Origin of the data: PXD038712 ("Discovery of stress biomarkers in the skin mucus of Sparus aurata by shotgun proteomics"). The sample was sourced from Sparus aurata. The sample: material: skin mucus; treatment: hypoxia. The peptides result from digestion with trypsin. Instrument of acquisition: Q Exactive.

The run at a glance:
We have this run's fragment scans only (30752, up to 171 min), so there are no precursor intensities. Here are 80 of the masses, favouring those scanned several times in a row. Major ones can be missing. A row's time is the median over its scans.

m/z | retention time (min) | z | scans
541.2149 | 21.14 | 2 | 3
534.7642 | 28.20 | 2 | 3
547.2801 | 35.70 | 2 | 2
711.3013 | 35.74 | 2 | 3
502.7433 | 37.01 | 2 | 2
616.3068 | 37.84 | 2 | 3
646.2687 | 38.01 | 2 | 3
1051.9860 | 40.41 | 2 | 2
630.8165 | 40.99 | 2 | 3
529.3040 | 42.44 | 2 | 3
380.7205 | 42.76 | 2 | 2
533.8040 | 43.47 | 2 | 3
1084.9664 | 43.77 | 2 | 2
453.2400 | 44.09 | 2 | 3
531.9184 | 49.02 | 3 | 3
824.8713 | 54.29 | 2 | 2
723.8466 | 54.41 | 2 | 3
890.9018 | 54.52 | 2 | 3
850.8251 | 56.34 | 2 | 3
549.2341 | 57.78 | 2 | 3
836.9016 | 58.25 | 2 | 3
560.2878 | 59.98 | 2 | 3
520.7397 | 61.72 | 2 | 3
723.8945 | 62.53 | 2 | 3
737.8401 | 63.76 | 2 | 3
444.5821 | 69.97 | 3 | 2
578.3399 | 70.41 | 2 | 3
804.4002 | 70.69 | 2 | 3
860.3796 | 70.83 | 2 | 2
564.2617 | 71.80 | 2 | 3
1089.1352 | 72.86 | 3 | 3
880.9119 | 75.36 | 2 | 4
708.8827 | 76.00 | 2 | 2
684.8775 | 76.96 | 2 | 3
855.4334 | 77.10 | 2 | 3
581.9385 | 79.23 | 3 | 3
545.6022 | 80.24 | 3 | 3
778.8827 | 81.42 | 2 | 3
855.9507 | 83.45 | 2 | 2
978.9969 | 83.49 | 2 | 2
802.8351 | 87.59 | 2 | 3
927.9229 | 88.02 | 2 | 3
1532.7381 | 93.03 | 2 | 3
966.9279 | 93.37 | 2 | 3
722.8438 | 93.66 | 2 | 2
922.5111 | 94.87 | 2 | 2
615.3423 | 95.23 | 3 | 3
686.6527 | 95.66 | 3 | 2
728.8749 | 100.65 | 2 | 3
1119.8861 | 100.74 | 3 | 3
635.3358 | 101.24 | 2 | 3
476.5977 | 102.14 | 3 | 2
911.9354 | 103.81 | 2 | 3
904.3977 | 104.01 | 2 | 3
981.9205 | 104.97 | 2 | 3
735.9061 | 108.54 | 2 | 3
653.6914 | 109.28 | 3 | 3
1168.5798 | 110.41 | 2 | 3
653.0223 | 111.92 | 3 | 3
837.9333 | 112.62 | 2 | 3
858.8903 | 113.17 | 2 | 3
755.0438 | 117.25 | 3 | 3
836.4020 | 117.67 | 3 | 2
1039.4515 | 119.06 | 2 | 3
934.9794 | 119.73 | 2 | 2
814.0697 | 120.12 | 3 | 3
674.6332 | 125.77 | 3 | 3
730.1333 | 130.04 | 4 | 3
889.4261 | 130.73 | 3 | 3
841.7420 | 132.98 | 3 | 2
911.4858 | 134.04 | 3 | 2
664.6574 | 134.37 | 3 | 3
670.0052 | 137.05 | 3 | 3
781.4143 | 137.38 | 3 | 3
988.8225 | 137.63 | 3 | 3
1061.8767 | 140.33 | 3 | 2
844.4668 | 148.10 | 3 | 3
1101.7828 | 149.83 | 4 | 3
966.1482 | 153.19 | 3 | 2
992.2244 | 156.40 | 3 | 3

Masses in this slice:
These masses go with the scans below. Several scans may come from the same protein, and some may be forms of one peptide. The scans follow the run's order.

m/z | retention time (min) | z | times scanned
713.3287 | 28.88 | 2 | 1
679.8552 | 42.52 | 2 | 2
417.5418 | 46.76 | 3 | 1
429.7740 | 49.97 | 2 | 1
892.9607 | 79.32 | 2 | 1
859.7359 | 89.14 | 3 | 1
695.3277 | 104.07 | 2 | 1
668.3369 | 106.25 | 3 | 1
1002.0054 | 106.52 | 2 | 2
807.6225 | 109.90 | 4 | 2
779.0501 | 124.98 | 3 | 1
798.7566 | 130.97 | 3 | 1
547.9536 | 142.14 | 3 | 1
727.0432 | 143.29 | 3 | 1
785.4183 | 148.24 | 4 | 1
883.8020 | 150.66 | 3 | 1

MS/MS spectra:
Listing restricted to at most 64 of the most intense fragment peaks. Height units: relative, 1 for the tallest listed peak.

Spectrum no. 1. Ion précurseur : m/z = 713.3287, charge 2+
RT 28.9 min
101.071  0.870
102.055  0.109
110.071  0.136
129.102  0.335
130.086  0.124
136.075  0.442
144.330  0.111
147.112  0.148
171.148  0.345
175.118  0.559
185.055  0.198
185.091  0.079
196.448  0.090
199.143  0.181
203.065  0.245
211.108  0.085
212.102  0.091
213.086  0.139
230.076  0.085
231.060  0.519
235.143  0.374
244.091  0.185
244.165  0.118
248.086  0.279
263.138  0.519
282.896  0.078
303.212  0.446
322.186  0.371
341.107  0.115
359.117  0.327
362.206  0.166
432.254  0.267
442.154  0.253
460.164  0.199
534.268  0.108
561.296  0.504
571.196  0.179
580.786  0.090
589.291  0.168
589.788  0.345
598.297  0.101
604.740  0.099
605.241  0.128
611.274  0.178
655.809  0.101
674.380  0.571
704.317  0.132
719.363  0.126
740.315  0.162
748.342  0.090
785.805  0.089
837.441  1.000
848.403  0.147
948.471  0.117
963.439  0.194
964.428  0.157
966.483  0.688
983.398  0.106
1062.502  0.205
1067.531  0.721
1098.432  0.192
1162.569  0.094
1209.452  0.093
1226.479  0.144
Labelled peaks:
837.441  y6
101.071  Imm-Q
1067.531  y8
966.483  y7
674.380  y5
175.118  y1
231.060  b2
561.296  y4
303.212  y2
136.075  Imm-Y
589.788  y9-NH3 2+
359.117  b3
432.254  y3
442.154  b4-H2O
203.065  a2
460.164  b4
244.091  int(DQ)
571.196  b5-H2O
589.291  y9-H2O 2+
704.317  precursor-H2O 2+
948.471  y7-H2O
341.107  b3-H2O
102.055  Imm-E
534.268  y8 2+
655.809  y10 2+
598.297  y9 2+
What it could be:
* DDQTEYIEEKR (prob. 0.99)
Protein: Heat shock protein 90, alpha (cytosolic), class B member 1 (HSP90AB1, A0A671UEE4)
Likely interfering peptide: VYVVDEGTEREK/2 at m/z 712.35, with y1 147.112, b2 263.138, b3 362.206, y6 719.363, y7 848.403, y8 963.439, y9 1062.502

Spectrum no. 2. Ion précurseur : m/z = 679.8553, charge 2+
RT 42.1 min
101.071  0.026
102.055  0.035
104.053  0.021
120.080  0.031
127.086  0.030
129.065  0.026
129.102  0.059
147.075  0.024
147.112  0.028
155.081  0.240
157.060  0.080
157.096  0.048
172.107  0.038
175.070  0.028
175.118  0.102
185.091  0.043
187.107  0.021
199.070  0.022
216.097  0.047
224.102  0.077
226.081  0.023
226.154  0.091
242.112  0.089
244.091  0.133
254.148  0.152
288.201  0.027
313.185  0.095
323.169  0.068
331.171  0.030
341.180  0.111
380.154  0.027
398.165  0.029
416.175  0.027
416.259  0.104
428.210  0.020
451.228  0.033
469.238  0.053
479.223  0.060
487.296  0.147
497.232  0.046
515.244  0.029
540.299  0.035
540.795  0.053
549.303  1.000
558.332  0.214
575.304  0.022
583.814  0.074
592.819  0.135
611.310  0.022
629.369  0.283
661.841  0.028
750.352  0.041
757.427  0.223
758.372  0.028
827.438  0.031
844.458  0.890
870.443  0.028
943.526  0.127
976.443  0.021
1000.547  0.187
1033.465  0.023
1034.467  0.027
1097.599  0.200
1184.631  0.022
Labelled peaks:
549.303  y12 2+
844.458  y9
629.369  y7
155.081  int(PG)
757.427  y8
558.332  y6
1097.599  y12
1000.547  y11
254.148  int(PGV)
487.296  y5
592.819  y13 2+
244.091  b3-H2O
943.526  y10
341.180  int(SPGV)
416.259  y4
175.118  y1
313.185  int(AGAL)
242.112  int(SPG)
157.060  b2-H2O
224.102  int(SPG-H2O)
583.814  y13-H2O 2+
129.102  int(GV-CO)
540.795  y12-NH3 2+
469.238  int(PGVSQ)
157.096  int(GV)
216.097  int(SQ)
497.232  b6-H2O
185.091  int(SP)
540.299  y12-H2O 2+
827.438  y9-NH3
127.086  int(PG-CO)
398.165  b5-H2O
515.244  b6
175.070  b2
288.201  y2
416.175  b5
129.065  int(AG)
101.071  Imm-Q
147.075  a2
1184.631  y13
187.107  int(VS)
What it could be:
* SSSPGVSQAAAGALR (prob. 0.99)
Protein: Plakophilin 1 (PKP1, A0A671YI06)
Likely interfering peptide: IRQETNQMGPEGGTLC[Carbamidomethyl]SR/3 at m/z 678.66, with y7 750.352, b7 870.443, y9 976.443, y10 1033.465

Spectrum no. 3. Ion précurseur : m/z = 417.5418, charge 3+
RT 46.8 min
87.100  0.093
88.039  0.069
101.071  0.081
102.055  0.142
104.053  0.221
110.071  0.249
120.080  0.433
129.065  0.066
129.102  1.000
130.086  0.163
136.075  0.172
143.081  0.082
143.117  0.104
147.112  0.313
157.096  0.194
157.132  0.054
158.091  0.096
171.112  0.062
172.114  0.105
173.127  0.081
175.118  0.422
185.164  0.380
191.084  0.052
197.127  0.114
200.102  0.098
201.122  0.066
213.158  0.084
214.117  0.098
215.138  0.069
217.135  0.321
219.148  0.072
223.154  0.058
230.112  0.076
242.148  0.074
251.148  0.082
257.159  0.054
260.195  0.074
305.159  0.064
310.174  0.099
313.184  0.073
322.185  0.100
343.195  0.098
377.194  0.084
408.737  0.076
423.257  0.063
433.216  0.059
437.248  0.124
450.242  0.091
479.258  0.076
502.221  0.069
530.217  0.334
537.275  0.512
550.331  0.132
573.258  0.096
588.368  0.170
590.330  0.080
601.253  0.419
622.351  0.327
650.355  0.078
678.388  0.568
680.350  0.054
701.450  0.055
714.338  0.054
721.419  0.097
Labelled peaks:
537.275  y4
120.080  Imm-F
175.118  y1
601.253  b5
530.217  b4
102.055  Imm-E
322.185  y2
158.091  y1-NH3
573.258  a5
450.242  y3
101.071  Imm-Q
650.355  y5
88.039  a1
502.221  a4
305.159  y2-NH3
433.216  y3-NH3
714.338  b6
What it could be:
* DREEALSQFR (prob. 0.99)
Protein: a variant or close relative of RNA helicase (LOC115587515, A0A671TVN7)

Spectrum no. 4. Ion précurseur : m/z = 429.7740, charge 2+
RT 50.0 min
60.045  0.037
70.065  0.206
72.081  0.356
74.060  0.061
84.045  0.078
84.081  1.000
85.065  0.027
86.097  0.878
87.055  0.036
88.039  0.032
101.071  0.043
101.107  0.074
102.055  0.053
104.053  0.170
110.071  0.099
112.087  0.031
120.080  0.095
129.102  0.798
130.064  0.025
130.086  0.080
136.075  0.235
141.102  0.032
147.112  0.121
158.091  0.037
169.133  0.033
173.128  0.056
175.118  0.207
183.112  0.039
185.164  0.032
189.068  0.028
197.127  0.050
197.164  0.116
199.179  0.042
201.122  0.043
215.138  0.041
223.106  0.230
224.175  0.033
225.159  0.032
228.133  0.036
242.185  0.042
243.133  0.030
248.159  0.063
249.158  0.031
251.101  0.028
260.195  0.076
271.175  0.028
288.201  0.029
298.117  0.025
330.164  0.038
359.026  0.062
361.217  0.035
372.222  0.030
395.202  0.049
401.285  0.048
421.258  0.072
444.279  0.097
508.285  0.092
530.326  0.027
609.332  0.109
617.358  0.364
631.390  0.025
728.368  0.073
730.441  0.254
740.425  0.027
Labelled peaks:
84.081  Imm-K-NH3
86.097  Imm-L/I
617.358  y5
730.441  y6
175.118  y1
84.045  Imm-E-H2O
101.107  a1
421.258  precursor-NH3 2+
102.055  Imm-E
401.285  y3
242.185  b2
330.164  int(LSE)
158.091  y1-NH3
60.045  Imm-S
224.175  b2-H2O
225.159  b2-NH3
112.087  Imm-R-NH3
288.201  y2
271.175  y2-NH3
530.326  y4
What it could be:
* KLSELLR (prob. 0.80)
* KLSELIR (prob. 0.15)
The I/L forms fit the peaks equally well.
Protein: Heat shock protein 90, alpha (cytosolic), class B member 1 (HSP90AB1, A0A671UEE4)

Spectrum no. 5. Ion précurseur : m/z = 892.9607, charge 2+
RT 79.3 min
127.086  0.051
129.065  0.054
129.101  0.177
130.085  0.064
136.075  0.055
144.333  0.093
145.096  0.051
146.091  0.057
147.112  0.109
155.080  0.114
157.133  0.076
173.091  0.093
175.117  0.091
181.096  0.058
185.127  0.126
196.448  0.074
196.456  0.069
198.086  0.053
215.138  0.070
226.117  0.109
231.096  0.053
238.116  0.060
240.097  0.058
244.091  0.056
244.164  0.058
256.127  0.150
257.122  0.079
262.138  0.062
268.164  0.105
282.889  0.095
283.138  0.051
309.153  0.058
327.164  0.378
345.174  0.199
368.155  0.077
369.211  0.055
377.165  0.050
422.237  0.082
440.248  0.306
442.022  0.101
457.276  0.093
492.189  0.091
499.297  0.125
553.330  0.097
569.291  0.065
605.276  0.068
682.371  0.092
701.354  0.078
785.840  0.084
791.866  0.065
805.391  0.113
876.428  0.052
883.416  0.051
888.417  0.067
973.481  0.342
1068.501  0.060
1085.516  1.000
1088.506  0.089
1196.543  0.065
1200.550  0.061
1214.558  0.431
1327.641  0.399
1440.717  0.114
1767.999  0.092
Labelled peaks:
1085.516  y10
1214.558  y11
1327.641  y12
327.164  b4-H2O
440.248  b5-H2O
345.174  b4
256.127  int(PTG)
499.297  y4
1440.717  y13
155.080  b2-H2O
226.117  b3-H2O
553.330  b6-H2O
173.091  b2
682.371  b7-H2O
175.117  y1
701.354  y6
215.138  int(TI)
1196.543  y11-H2O
238.116  int(PTG-H2O)
145.096  a2
What it could be:
* ATATIIEPTGESDNPLR (prob. 0.90)
Protein: Integrator complex subunit 4 (INTS4, A0A671UFQ4)

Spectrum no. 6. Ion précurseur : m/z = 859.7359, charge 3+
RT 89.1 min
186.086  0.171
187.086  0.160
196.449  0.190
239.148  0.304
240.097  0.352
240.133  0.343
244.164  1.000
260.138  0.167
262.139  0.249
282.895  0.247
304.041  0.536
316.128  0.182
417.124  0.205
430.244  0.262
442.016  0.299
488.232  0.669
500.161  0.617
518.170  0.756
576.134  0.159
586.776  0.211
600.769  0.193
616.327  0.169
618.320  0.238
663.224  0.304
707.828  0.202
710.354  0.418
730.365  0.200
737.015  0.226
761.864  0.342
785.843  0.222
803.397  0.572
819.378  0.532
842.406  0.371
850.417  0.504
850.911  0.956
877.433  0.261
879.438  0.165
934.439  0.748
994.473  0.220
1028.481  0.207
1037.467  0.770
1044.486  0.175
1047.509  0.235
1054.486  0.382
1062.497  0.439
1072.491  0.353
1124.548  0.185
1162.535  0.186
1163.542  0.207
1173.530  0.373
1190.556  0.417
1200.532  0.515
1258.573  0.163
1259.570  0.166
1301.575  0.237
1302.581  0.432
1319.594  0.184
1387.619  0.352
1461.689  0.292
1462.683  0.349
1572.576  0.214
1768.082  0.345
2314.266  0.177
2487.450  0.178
Labelled peaks:
244.164  y2
934.439  y8
803.397  y7
1062.497  y9
1302.581  y11-NH3
710.354  b7
1190.556  y10
1054.486  b11-H2O
1173.530  y10-NH3
1072.491  b11
1387.619  b13
430.244  y3
618.320  y5
1301.575  y11-H2O
586.776  y10-H2O 2+
1319.594  y11
1044.486  y9-H2O
1259.570  b12 isotope
1258.573  b12
What it could be:
* TTGGR[Deamidated]HVSSSTWEQQMNASTWPK (prob. 0.40)
* something unlisted (prob. 0.60)
Protein: Plakophilin 1 (PKP1, A0A671YI06), if the peptide is right

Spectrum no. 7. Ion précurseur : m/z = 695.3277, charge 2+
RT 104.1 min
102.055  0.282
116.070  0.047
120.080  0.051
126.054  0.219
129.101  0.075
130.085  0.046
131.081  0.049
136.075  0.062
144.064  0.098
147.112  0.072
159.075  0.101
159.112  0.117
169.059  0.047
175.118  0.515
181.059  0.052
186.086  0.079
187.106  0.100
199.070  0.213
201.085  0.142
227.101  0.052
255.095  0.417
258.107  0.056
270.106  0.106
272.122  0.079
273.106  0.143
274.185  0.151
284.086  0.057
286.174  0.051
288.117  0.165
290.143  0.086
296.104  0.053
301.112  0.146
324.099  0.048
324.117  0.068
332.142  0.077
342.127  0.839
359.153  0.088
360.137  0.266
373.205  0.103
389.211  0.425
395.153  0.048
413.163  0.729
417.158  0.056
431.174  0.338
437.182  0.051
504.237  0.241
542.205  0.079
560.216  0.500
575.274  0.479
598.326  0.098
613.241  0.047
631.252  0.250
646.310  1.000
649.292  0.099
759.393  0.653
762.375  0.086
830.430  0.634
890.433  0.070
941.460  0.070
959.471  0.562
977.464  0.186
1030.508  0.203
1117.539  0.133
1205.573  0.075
Labelled peaks:
646.310  y6
342.127  b3-H2O
413.163  b4-H2O
759.393  y7
830.430  y8
959.471  y9
175.118  y1
560.216  b5
575.274  y5
389.211  y3
255.095  b2-H2O
431.174  b4
102.055  Imm-E
360.137  b3
631.252  b6
504.237  y4
1030.508  y10
288.117  int(ESA)
273.106  b2
201.085  int(AE)
1117.539  y11
270.106  int(ESA-H2O)
159.075  int(SA)
144.064  b1
359.153  int(SAEA)
290.143  y2
272.122  int(AEA)
542.205  b5-H2O
332.142  a3
941.460  y9-H2O
417.158  int(ESAE)
258.107  int(AAD)
131.081  int(SA-CO)
116.070  a1
613.241  b6-H2O
What it could be:
* [Acetyl]-TESAEAIAADVDR (prob. 0.99)
Protein: DELTA-sagatoxin-Srs1a-like (apnl, A0A671XUX8)
Likely interfering peptide: GQDLSQIMEDVR/2 at m/z 695.83, with b2 186.086, y2 274.185, b3 301.112, y5 649.292, y6 762.375, y7 890.433, y8 977.464, y10 1205.573

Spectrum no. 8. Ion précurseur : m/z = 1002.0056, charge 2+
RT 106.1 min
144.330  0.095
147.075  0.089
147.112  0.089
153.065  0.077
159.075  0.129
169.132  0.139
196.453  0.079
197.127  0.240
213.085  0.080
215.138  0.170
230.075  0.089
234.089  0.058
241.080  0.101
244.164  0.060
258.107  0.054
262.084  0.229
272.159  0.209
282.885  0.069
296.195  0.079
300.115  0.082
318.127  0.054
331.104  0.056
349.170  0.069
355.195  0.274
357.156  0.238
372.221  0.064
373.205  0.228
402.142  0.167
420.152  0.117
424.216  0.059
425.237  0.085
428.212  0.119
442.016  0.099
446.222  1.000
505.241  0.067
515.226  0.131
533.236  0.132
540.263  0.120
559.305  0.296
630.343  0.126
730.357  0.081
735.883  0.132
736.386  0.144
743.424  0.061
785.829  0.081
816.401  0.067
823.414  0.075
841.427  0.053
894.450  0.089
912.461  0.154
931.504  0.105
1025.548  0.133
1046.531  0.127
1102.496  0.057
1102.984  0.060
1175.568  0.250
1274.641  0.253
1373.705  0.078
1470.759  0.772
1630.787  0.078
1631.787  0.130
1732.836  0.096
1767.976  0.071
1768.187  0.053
Labelled peaks:
446.222  y4
1470.759  y14
559.305  y5
355.195  b4-H2O
1274.641  y12
1175.568  y11
197.127  int(PV)
357.156  int(C[Carbamidomethyl]PV)
262.084  int(TC[Carbamidomethyl])
373.205  b4
272.159  b3
215.138  int(IT)
736.386  y14 2+ isotope
169.132  int(PV-CO)
533.236  b5
735.883  y14 2+
515.226  b5-H2O
1631.787  y15 isotope
159.075  b2
1046.531  y10
630.343  y6
540.263  int(PVVED)
428.212  y4-H2O
931.504  y9
147.112  y1
425.237  int(PVVE)
300.115  int(PSD)
296.195  int(PVV)
1373.705  y13
1630.787  y15
349.170  y3
505.241  a5
743.424  y7
244.164  a3
234.089  int(TC[Carbamidomethyl]-CO)
What it could be:
* SAITC[Carbamidomethyl]PVVEDTSLALPSDK (prob. 0.99)
Protein: Plakophilin 1 (PKP1, A0A671YI06)

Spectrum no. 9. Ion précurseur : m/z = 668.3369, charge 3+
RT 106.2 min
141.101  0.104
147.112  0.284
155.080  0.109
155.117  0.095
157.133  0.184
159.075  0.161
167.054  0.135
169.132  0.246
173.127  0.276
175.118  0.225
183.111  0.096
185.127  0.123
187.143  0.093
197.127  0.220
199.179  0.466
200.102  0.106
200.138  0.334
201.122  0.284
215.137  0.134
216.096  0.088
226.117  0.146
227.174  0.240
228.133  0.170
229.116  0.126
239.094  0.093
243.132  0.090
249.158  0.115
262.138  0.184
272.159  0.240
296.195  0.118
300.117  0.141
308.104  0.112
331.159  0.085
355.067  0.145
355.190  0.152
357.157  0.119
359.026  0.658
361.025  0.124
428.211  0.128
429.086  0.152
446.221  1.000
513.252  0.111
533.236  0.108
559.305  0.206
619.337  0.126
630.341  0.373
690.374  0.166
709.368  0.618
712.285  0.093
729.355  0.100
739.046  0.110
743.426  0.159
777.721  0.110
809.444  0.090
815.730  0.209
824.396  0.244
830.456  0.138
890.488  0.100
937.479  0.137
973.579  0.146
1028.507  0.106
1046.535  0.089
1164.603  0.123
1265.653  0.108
Same neutral mass as scan 8, at another charge and at about the same time. Recurring here: that scan's b3, b5, y1, y4, y5, y6, y7 and y10.
Labelled peaks:
446.221  y4
630.341  y6
147.112  y1
272.159  b3
559.305  y5
262.138  y2
159.075  b2
743.426  y7
300.117  int(PSD)
830.456  y8
428.211  y4-H2O
357.157  int(C[Carbamidomethyl]PV)
296.195  int(PVV)
533.236  b5
729.355  b7
1046.535  y10
331.159  y3-H2O
What it could be:
* SAITC[Carbamidomethyl]PVVEDTSLALPSDK (prob. 0.99)
Protein: Plakophilin 1 (PKP1, A0A671YI06)

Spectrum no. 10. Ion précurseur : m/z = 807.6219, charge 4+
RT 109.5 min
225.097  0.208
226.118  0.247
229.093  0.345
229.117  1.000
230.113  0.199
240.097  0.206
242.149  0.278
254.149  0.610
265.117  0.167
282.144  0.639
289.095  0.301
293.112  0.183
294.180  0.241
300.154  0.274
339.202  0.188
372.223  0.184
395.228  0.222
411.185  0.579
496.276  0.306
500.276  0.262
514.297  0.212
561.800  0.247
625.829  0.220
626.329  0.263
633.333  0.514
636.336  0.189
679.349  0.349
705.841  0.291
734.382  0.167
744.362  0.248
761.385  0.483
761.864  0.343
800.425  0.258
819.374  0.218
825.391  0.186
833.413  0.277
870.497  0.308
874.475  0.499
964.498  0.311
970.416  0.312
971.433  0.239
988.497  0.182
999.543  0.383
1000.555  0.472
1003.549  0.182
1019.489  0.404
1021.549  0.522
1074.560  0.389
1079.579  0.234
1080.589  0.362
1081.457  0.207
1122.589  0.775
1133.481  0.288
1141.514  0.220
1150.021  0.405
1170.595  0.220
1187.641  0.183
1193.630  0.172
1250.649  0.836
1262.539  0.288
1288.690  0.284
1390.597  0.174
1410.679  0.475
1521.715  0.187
Labelled peaks:
229.117  int(VE)
1250.649  y11
1122.589  y9
282.144  b3-H2O
411.185  b4-H2O
1021.549  y8
633.333  y5
874.475  y7
761.385  y6
1410.679  y12
1150.021  y19 2+
496.276  y4
289.095  int(QC[Carbamidomethyl])
705.841  y12 2+
242.149  int(IQ)
300.154  b3
626.329  y11 2+ isotope
744.362  y6-NH3
561.800  y9 2+
294.180  y2
395.228  y3
625.829  y11 2+
1141.514  y19-NH3 2+
225.097  int(SH)
230.113  int(GAT)
1521.715  y13-NH3
825.391  y14-NH3 2+
293.112  int(EY)
1193.630  y10
265.117  int(EY-CO)
What it could be:
* EAVEYLSHPEENYQQC[Carbamidomethyl]GATFIQHTTFK (prob. 0.99)
Protein: Plakophilin 1 (PKP1, A0A671YI06)

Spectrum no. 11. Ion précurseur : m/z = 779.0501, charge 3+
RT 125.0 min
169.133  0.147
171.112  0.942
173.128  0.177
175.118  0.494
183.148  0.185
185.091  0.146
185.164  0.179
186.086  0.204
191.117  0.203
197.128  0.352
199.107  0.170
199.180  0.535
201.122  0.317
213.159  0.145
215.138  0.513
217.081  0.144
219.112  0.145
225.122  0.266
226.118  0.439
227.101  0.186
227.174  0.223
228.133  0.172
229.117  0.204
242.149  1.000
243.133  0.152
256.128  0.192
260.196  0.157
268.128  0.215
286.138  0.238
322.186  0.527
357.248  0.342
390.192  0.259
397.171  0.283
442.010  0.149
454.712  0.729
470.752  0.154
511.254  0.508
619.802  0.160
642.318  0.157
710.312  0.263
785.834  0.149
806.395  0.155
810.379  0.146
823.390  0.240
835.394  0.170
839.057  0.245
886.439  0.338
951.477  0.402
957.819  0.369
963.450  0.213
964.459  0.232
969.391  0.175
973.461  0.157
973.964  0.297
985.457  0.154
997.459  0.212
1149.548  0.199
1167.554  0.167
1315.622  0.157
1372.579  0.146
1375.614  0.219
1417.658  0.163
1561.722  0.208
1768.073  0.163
Labelled peaks:
454.712  b7 2+
511.254  b8 2+
390.192  b6 2+
1149.548  y11-H2O
1167.554  y11
642.318  b5
What it could be:
* NERLEHELFSASNTGINFEK (prob. 0.80)
* GIAFPTSVSVNNC[Carbamidomethyl]VC[Carbamidomethyl]HFSPLK as its M+1 isotope (prob. 0.10)
The evidence is split between these peptides.
Protein: a variant or close relative of RNA helicase (LOC115587515, A0A671TVN7), if the peptide is right

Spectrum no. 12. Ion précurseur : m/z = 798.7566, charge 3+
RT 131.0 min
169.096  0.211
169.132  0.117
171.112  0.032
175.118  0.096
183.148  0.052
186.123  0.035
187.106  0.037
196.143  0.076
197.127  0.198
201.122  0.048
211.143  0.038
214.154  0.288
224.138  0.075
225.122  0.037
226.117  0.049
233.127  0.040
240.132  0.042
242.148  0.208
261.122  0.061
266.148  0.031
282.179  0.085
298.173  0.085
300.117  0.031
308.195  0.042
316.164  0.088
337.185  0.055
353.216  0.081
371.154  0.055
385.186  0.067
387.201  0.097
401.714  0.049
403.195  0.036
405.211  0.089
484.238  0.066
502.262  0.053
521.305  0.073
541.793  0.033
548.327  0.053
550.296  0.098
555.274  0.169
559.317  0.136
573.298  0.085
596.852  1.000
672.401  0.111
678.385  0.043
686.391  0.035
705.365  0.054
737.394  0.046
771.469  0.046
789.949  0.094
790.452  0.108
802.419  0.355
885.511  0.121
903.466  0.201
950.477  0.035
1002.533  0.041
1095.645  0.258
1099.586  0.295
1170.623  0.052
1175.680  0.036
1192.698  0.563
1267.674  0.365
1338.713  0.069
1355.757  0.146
Labelled peaks:
1267.674  y12
802.419  y7
1099.586  y10
903.466  y8
555.274  b6
550.296  y10 2+
387.201  int(APAF)
175.118  y1
316.164  int(PAF)
573.298  int(PAFSVA)
282.179  int(PAL)
298.173  int(PVT)
353.216  int(PALA)
521.305  int(PALAPA)
1338.713  y13
484.238  b5
337.185  int(APAP)
371.154  b4
705.365  y6
1170.623  y11
401.714  y7 2+
240.132  int(APA)
1002.533  y9
403.195  int(PAFS)
266.148  int(PAP)
300.117  b3
What it could be:
* SDPALAPAFSVAPAPVTPSAQIMR (prob. 0.99)
Protein: Plakophilin 1 (PKP1, A0A671YI06)
Likely interfering peptide: QIYPPINVLPSLSR/2 at m/z 798.96, with b2 242.148, b3 405.211, b4 502.262, y5 559.317, y6 672.401, y7 771.469, y8 885.511, y10 1095.645, y11 1192.698, y12 1355.757

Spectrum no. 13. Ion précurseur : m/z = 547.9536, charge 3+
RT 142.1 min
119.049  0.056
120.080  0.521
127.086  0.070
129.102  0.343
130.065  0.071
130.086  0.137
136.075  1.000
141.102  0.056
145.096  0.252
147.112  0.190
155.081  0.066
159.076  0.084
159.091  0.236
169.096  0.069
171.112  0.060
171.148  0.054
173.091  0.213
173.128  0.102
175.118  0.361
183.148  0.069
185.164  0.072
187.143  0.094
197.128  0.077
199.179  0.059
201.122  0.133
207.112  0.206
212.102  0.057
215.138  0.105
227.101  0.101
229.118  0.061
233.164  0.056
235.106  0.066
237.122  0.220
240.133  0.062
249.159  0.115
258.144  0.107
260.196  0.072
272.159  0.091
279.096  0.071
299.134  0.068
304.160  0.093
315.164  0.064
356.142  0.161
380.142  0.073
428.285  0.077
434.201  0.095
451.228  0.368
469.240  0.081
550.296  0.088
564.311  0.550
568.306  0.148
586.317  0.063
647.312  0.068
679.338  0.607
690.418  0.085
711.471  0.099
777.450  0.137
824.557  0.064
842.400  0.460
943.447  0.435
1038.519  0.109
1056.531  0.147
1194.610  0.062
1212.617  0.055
Labelled peaks:
136.075  Imm-Y
679.338  y5
564.311  y4
120.080  Imm-F
842.400  y6
943.447  y7
451.228  y3
175.118  y1
145.096  a2
173.091  b2
568.306  b7-H2O
1056.531  y8
201.122  int(SI)
1038.519  y8-H2O
258.144  int(GSI)
215.138  int(LT)
173.128  int(SI-CO)
434.201  y3-NH3
187.143  int(LT-CO)
304.160  y2
159.076  int(TG)
469.240  b6-H2O
197.128  int(LT-H2O)
380.142  int(TYD)
279.096  int(YD)
299.134  b4-H2O
155.081  b2-H2O
315.164  int(GSIG)
586.317  b7
1194.610  y10-H2O
240.133  int(GSI-H2O)
229.118  int(DL)
171.112  int(IG)
212.102  b3-H2O
1212.617  y10
What it could be:
* ATGSIGVLTYDLFER (prob. 0.99)
Protein: DELTA-sagatoxin-Srs1a-like (apnl, A0A671XUX8)

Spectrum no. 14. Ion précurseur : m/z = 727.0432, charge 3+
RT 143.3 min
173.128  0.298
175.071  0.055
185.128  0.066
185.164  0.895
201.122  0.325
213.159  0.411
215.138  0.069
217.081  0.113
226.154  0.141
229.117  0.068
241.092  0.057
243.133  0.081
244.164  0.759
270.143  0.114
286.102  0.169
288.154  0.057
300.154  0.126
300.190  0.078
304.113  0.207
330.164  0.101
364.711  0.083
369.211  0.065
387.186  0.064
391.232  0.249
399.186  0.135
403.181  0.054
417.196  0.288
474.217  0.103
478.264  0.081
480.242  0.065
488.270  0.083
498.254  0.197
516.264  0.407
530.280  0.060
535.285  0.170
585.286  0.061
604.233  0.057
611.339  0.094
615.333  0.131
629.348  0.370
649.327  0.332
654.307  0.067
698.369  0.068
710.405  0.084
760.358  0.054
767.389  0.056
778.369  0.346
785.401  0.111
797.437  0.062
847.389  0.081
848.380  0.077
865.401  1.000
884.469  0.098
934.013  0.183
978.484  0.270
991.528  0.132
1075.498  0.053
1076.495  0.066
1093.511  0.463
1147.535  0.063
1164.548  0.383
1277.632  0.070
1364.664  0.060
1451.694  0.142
Labelled peaks:
865.401  y8
185.164  a2
244.164  y2
1093.511  y10
213.159  b2
516.264  b5
1164.548  y11
629.348  b6
778.369  y7
649.327  y6
201.122  int(IS)
173.128  int(IS-CO)
417.196  int(ISSE)
978.484  y9
391.232  y3
304.113  int(SSE)
498.254  b5-H2O
535.285  y5
286.102  int(SSE-H2O)
1451.694  y14
226.154  y2-H2O
300.154  int(LAD)
270.143  int(ISS-H2O)
217.081  int(SE)
330.164  int(SEL)
884.469  b9-H2O
611.339  b6-H2O
710.405  b7-H2O
488.270  a5
243.133  int(EL)
847.389  y8-H2O
478.264  y4
300.190  b3
848.380  y8-NH3
1277.632  y12
215.138  int(EL-CO)
229.117  int(DL)
185.128  int(LA)
1076.495  y10-NH3
369.211  b4-H2O
387.186  int(SLAD)
797.437  b8-H2O
1364.664  y13
288.154  int(ISS)
175.071  int(SS)
760.358  y7-H2O
1075.498  y10-H2O
What it could be:
* VISSELVSSLADLSENGSFPK (prob. 0.99)
Protein: Plakophilin 1 (PKP1, A0A671YI06)

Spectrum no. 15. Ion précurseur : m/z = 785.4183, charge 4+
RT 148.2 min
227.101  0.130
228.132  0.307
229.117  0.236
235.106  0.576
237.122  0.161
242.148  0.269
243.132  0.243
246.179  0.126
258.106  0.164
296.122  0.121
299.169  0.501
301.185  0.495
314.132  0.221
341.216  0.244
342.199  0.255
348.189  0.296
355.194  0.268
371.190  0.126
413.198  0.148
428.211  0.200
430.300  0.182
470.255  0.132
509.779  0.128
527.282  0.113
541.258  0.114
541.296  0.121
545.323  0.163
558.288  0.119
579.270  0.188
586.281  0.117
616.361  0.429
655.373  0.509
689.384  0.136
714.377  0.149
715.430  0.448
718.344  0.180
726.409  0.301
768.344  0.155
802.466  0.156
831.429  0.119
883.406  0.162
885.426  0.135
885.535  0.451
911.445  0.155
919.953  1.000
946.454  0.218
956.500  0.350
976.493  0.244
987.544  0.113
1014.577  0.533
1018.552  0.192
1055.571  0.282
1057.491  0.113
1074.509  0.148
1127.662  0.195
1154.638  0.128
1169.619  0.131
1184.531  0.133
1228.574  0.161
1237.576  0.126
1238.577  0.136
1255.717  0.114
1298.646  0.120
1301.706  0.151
Labelled peaks:
919.953  y17 2+
235.106  b2
655.373  y6
301.185  y3
956.500  y9
726.409  y7
348.189  b3
1055.571  y10
355.194  y7-NH3 2+
342.199  int(LLD)
976.493  y18 2+
341.216  int(LLN)
314.132  int(PSE)
802.466  b7
911.445  y17-NH3 2+
413.198  int(PSEV)
689.384  b6
541.296  y5-NH3
296.122  int(PSE-H2O)
1298.646  y12
558.288  b5-H2O
541.258  int(PSEVQ)
987.544  b9
What it could be:
* SFLLDLLNATVIPSEVQENVTEAPEKPGK (prob. 0.99)
Protein: RNA helicase (LOC115587515, A0A671TVN7)
Likely interfering peptide: NAIEDGSVVSGAGALEVAVADALVK/3 at m/z 785.75, with y2 246.179, b3 299.169, b4 428.211, y4 430.300, y5 545.323, y6 616.361, y7 715.430, b9 885.426, y9 885.535, y10 1014.577, y11 1127.662, b14 1228.574, y13 1255.717

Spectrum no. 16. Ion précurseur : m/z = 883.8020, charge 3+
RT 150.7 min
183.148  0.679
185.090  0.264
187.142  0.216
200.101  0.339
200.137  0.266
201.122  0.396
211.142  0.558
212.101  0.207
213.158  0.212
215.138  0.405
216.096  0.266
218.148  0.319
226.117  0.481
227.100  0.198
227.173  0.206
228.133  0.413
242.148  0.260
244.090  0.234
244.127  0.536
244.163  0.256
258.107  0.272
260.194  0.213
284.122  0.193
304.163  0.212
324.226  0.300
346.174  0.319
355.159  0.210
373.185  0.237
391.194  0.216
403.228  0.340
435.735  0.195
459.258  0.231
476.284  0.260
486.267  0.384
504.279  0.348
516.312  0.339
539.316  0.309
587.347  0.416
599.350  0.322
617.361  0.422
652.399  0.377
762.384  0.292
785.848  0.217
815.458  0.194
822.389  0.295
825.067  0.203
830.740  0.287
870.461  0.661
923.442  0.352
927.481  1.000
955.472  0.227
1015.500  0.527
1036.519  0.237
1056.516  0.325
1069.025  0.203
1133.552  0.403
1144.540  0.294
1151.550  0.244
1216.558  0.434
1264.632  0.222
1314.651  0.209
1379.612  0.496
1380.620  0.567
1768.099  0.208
Labelled peaks:
927.481  y10
870.461  y9
1380.620  y13 isotope
244.127  b3
1379.612  y13
226.117  b3-H2O
1216.558  y12
617.361  b6
587.347  y6
201.122  y2-NH3
486.267  b5-H2O
652.399  int(PILSQI)
504.279  b5
403.228  y4
516.312  y5
1056.516  y11
599.350  b6-H2O
218.148  y2
539.316  int(PILSQ)
324.226  int(LLP)
258.107  int(GEA)
200.137  y2-H2O
476.284  a5
373.185  b4-H2O
391.194  b4
355.159  int(PGEA)
212.101  int(GPG)
435.735  y9 2+
284.122  int(EGP)
What it could be:
* TAAFLLPILSQIYC[Carbamidomethyl]EGPGEALNAAK as its M+2 isotope (prob. 0.99)
Protein: a variant or close relative of RNA helicase (LOC115587515, A0A671TVN7)

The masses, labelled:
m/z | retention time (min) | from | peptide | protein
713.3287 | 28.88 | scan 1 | DDQTEYIEEKR | HSP90AB1
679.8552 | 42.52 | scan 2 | SSSPGVSQAAAGALR | PKP1
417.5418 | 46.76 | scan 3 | DREEALSQFR | a variant or close relative of RNA helicase (A0A671TVN7)
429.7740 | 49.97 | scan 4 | KLSELLR (I or L uncertain) | HSP90AB1
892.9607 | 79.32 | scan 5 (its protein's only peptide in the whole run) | ATATIIEPTGESDNPLR | INTS4 (rests on one peptide)
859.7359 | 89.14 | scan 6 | TTGGR[Deamidated]HVSSSTWEQQMNASTWPK (only a guess) | PKP1, if the peptide is right
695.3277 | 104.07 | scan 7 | [Acetyl]-TESAEAIAADVDR | apnl
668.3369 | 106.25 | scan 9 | SAITC[Carbamidomethyl]PVVEDTSLALPSDK | PKP1
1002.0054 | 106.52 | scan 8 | SAITC[Carbamidomethyl]PVVEDTSLALPSDK | PKP1
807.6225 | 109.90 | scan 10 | EAVEYLSHPEENYQQC[Carbamidomethyl]GATFIQHTTFK | PKP1
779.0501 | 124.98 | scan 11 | NERLEHELFSASNTGINFEK (uncertain) | a variant or close relative of RNA helicase (A0A671TVN7), if the peptide is right
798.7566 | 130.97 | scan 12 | SDPALAPAFSVAPAPVTPSAQIMR | PKP1
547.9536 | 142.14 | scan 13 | ATGSIGVLTYDLFER | apnl
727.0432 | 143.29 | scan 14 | VISSELVSSLADLSENGSFPK | PKP1
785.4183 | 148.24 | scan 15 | SFLLDLLNATVIPSEVQENVTEAPEKPGK | RNA helicase (A0A671TVN7)
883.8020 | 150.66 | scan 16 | TAAFLLPILSQIYC[Carbamidomethyl]EGPGEALNAAK as its M+2 isotope | a variant or close relative of RNA helicase (A0A671TVN7)

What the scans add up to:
- Scans 1 and 4: 2 peptides of Heat shock protein 90, alpha (cytosolic), class B member 1 (HSP90AB1, A0A671UEE4). These scans cover residues 239-249 and 507-513 of its 782 residues.
- Scans 2, 8, 9, 10, 12 and 14: 5 peptides of Plakophilin 1 (PKP1, A0A671YI06). These scans cover residues 9-27, 143-166, 250-276, 299-313 and 659-679 of its 727 residues. Scan 6 may belong here too.
- Scans 3, 15 and 16: 3 peptides of RNA helicase (LOC115587515, A0A671TVN7) or of its close relatives. Scan 11 may belong here too.
- Scans 7 and 13: 2 peptides of DELTA-sagatoxin-Srs1a-like (apnl, A0A671XUX8). These scans cover residues 2-14 and 68-82 of its 186 residues.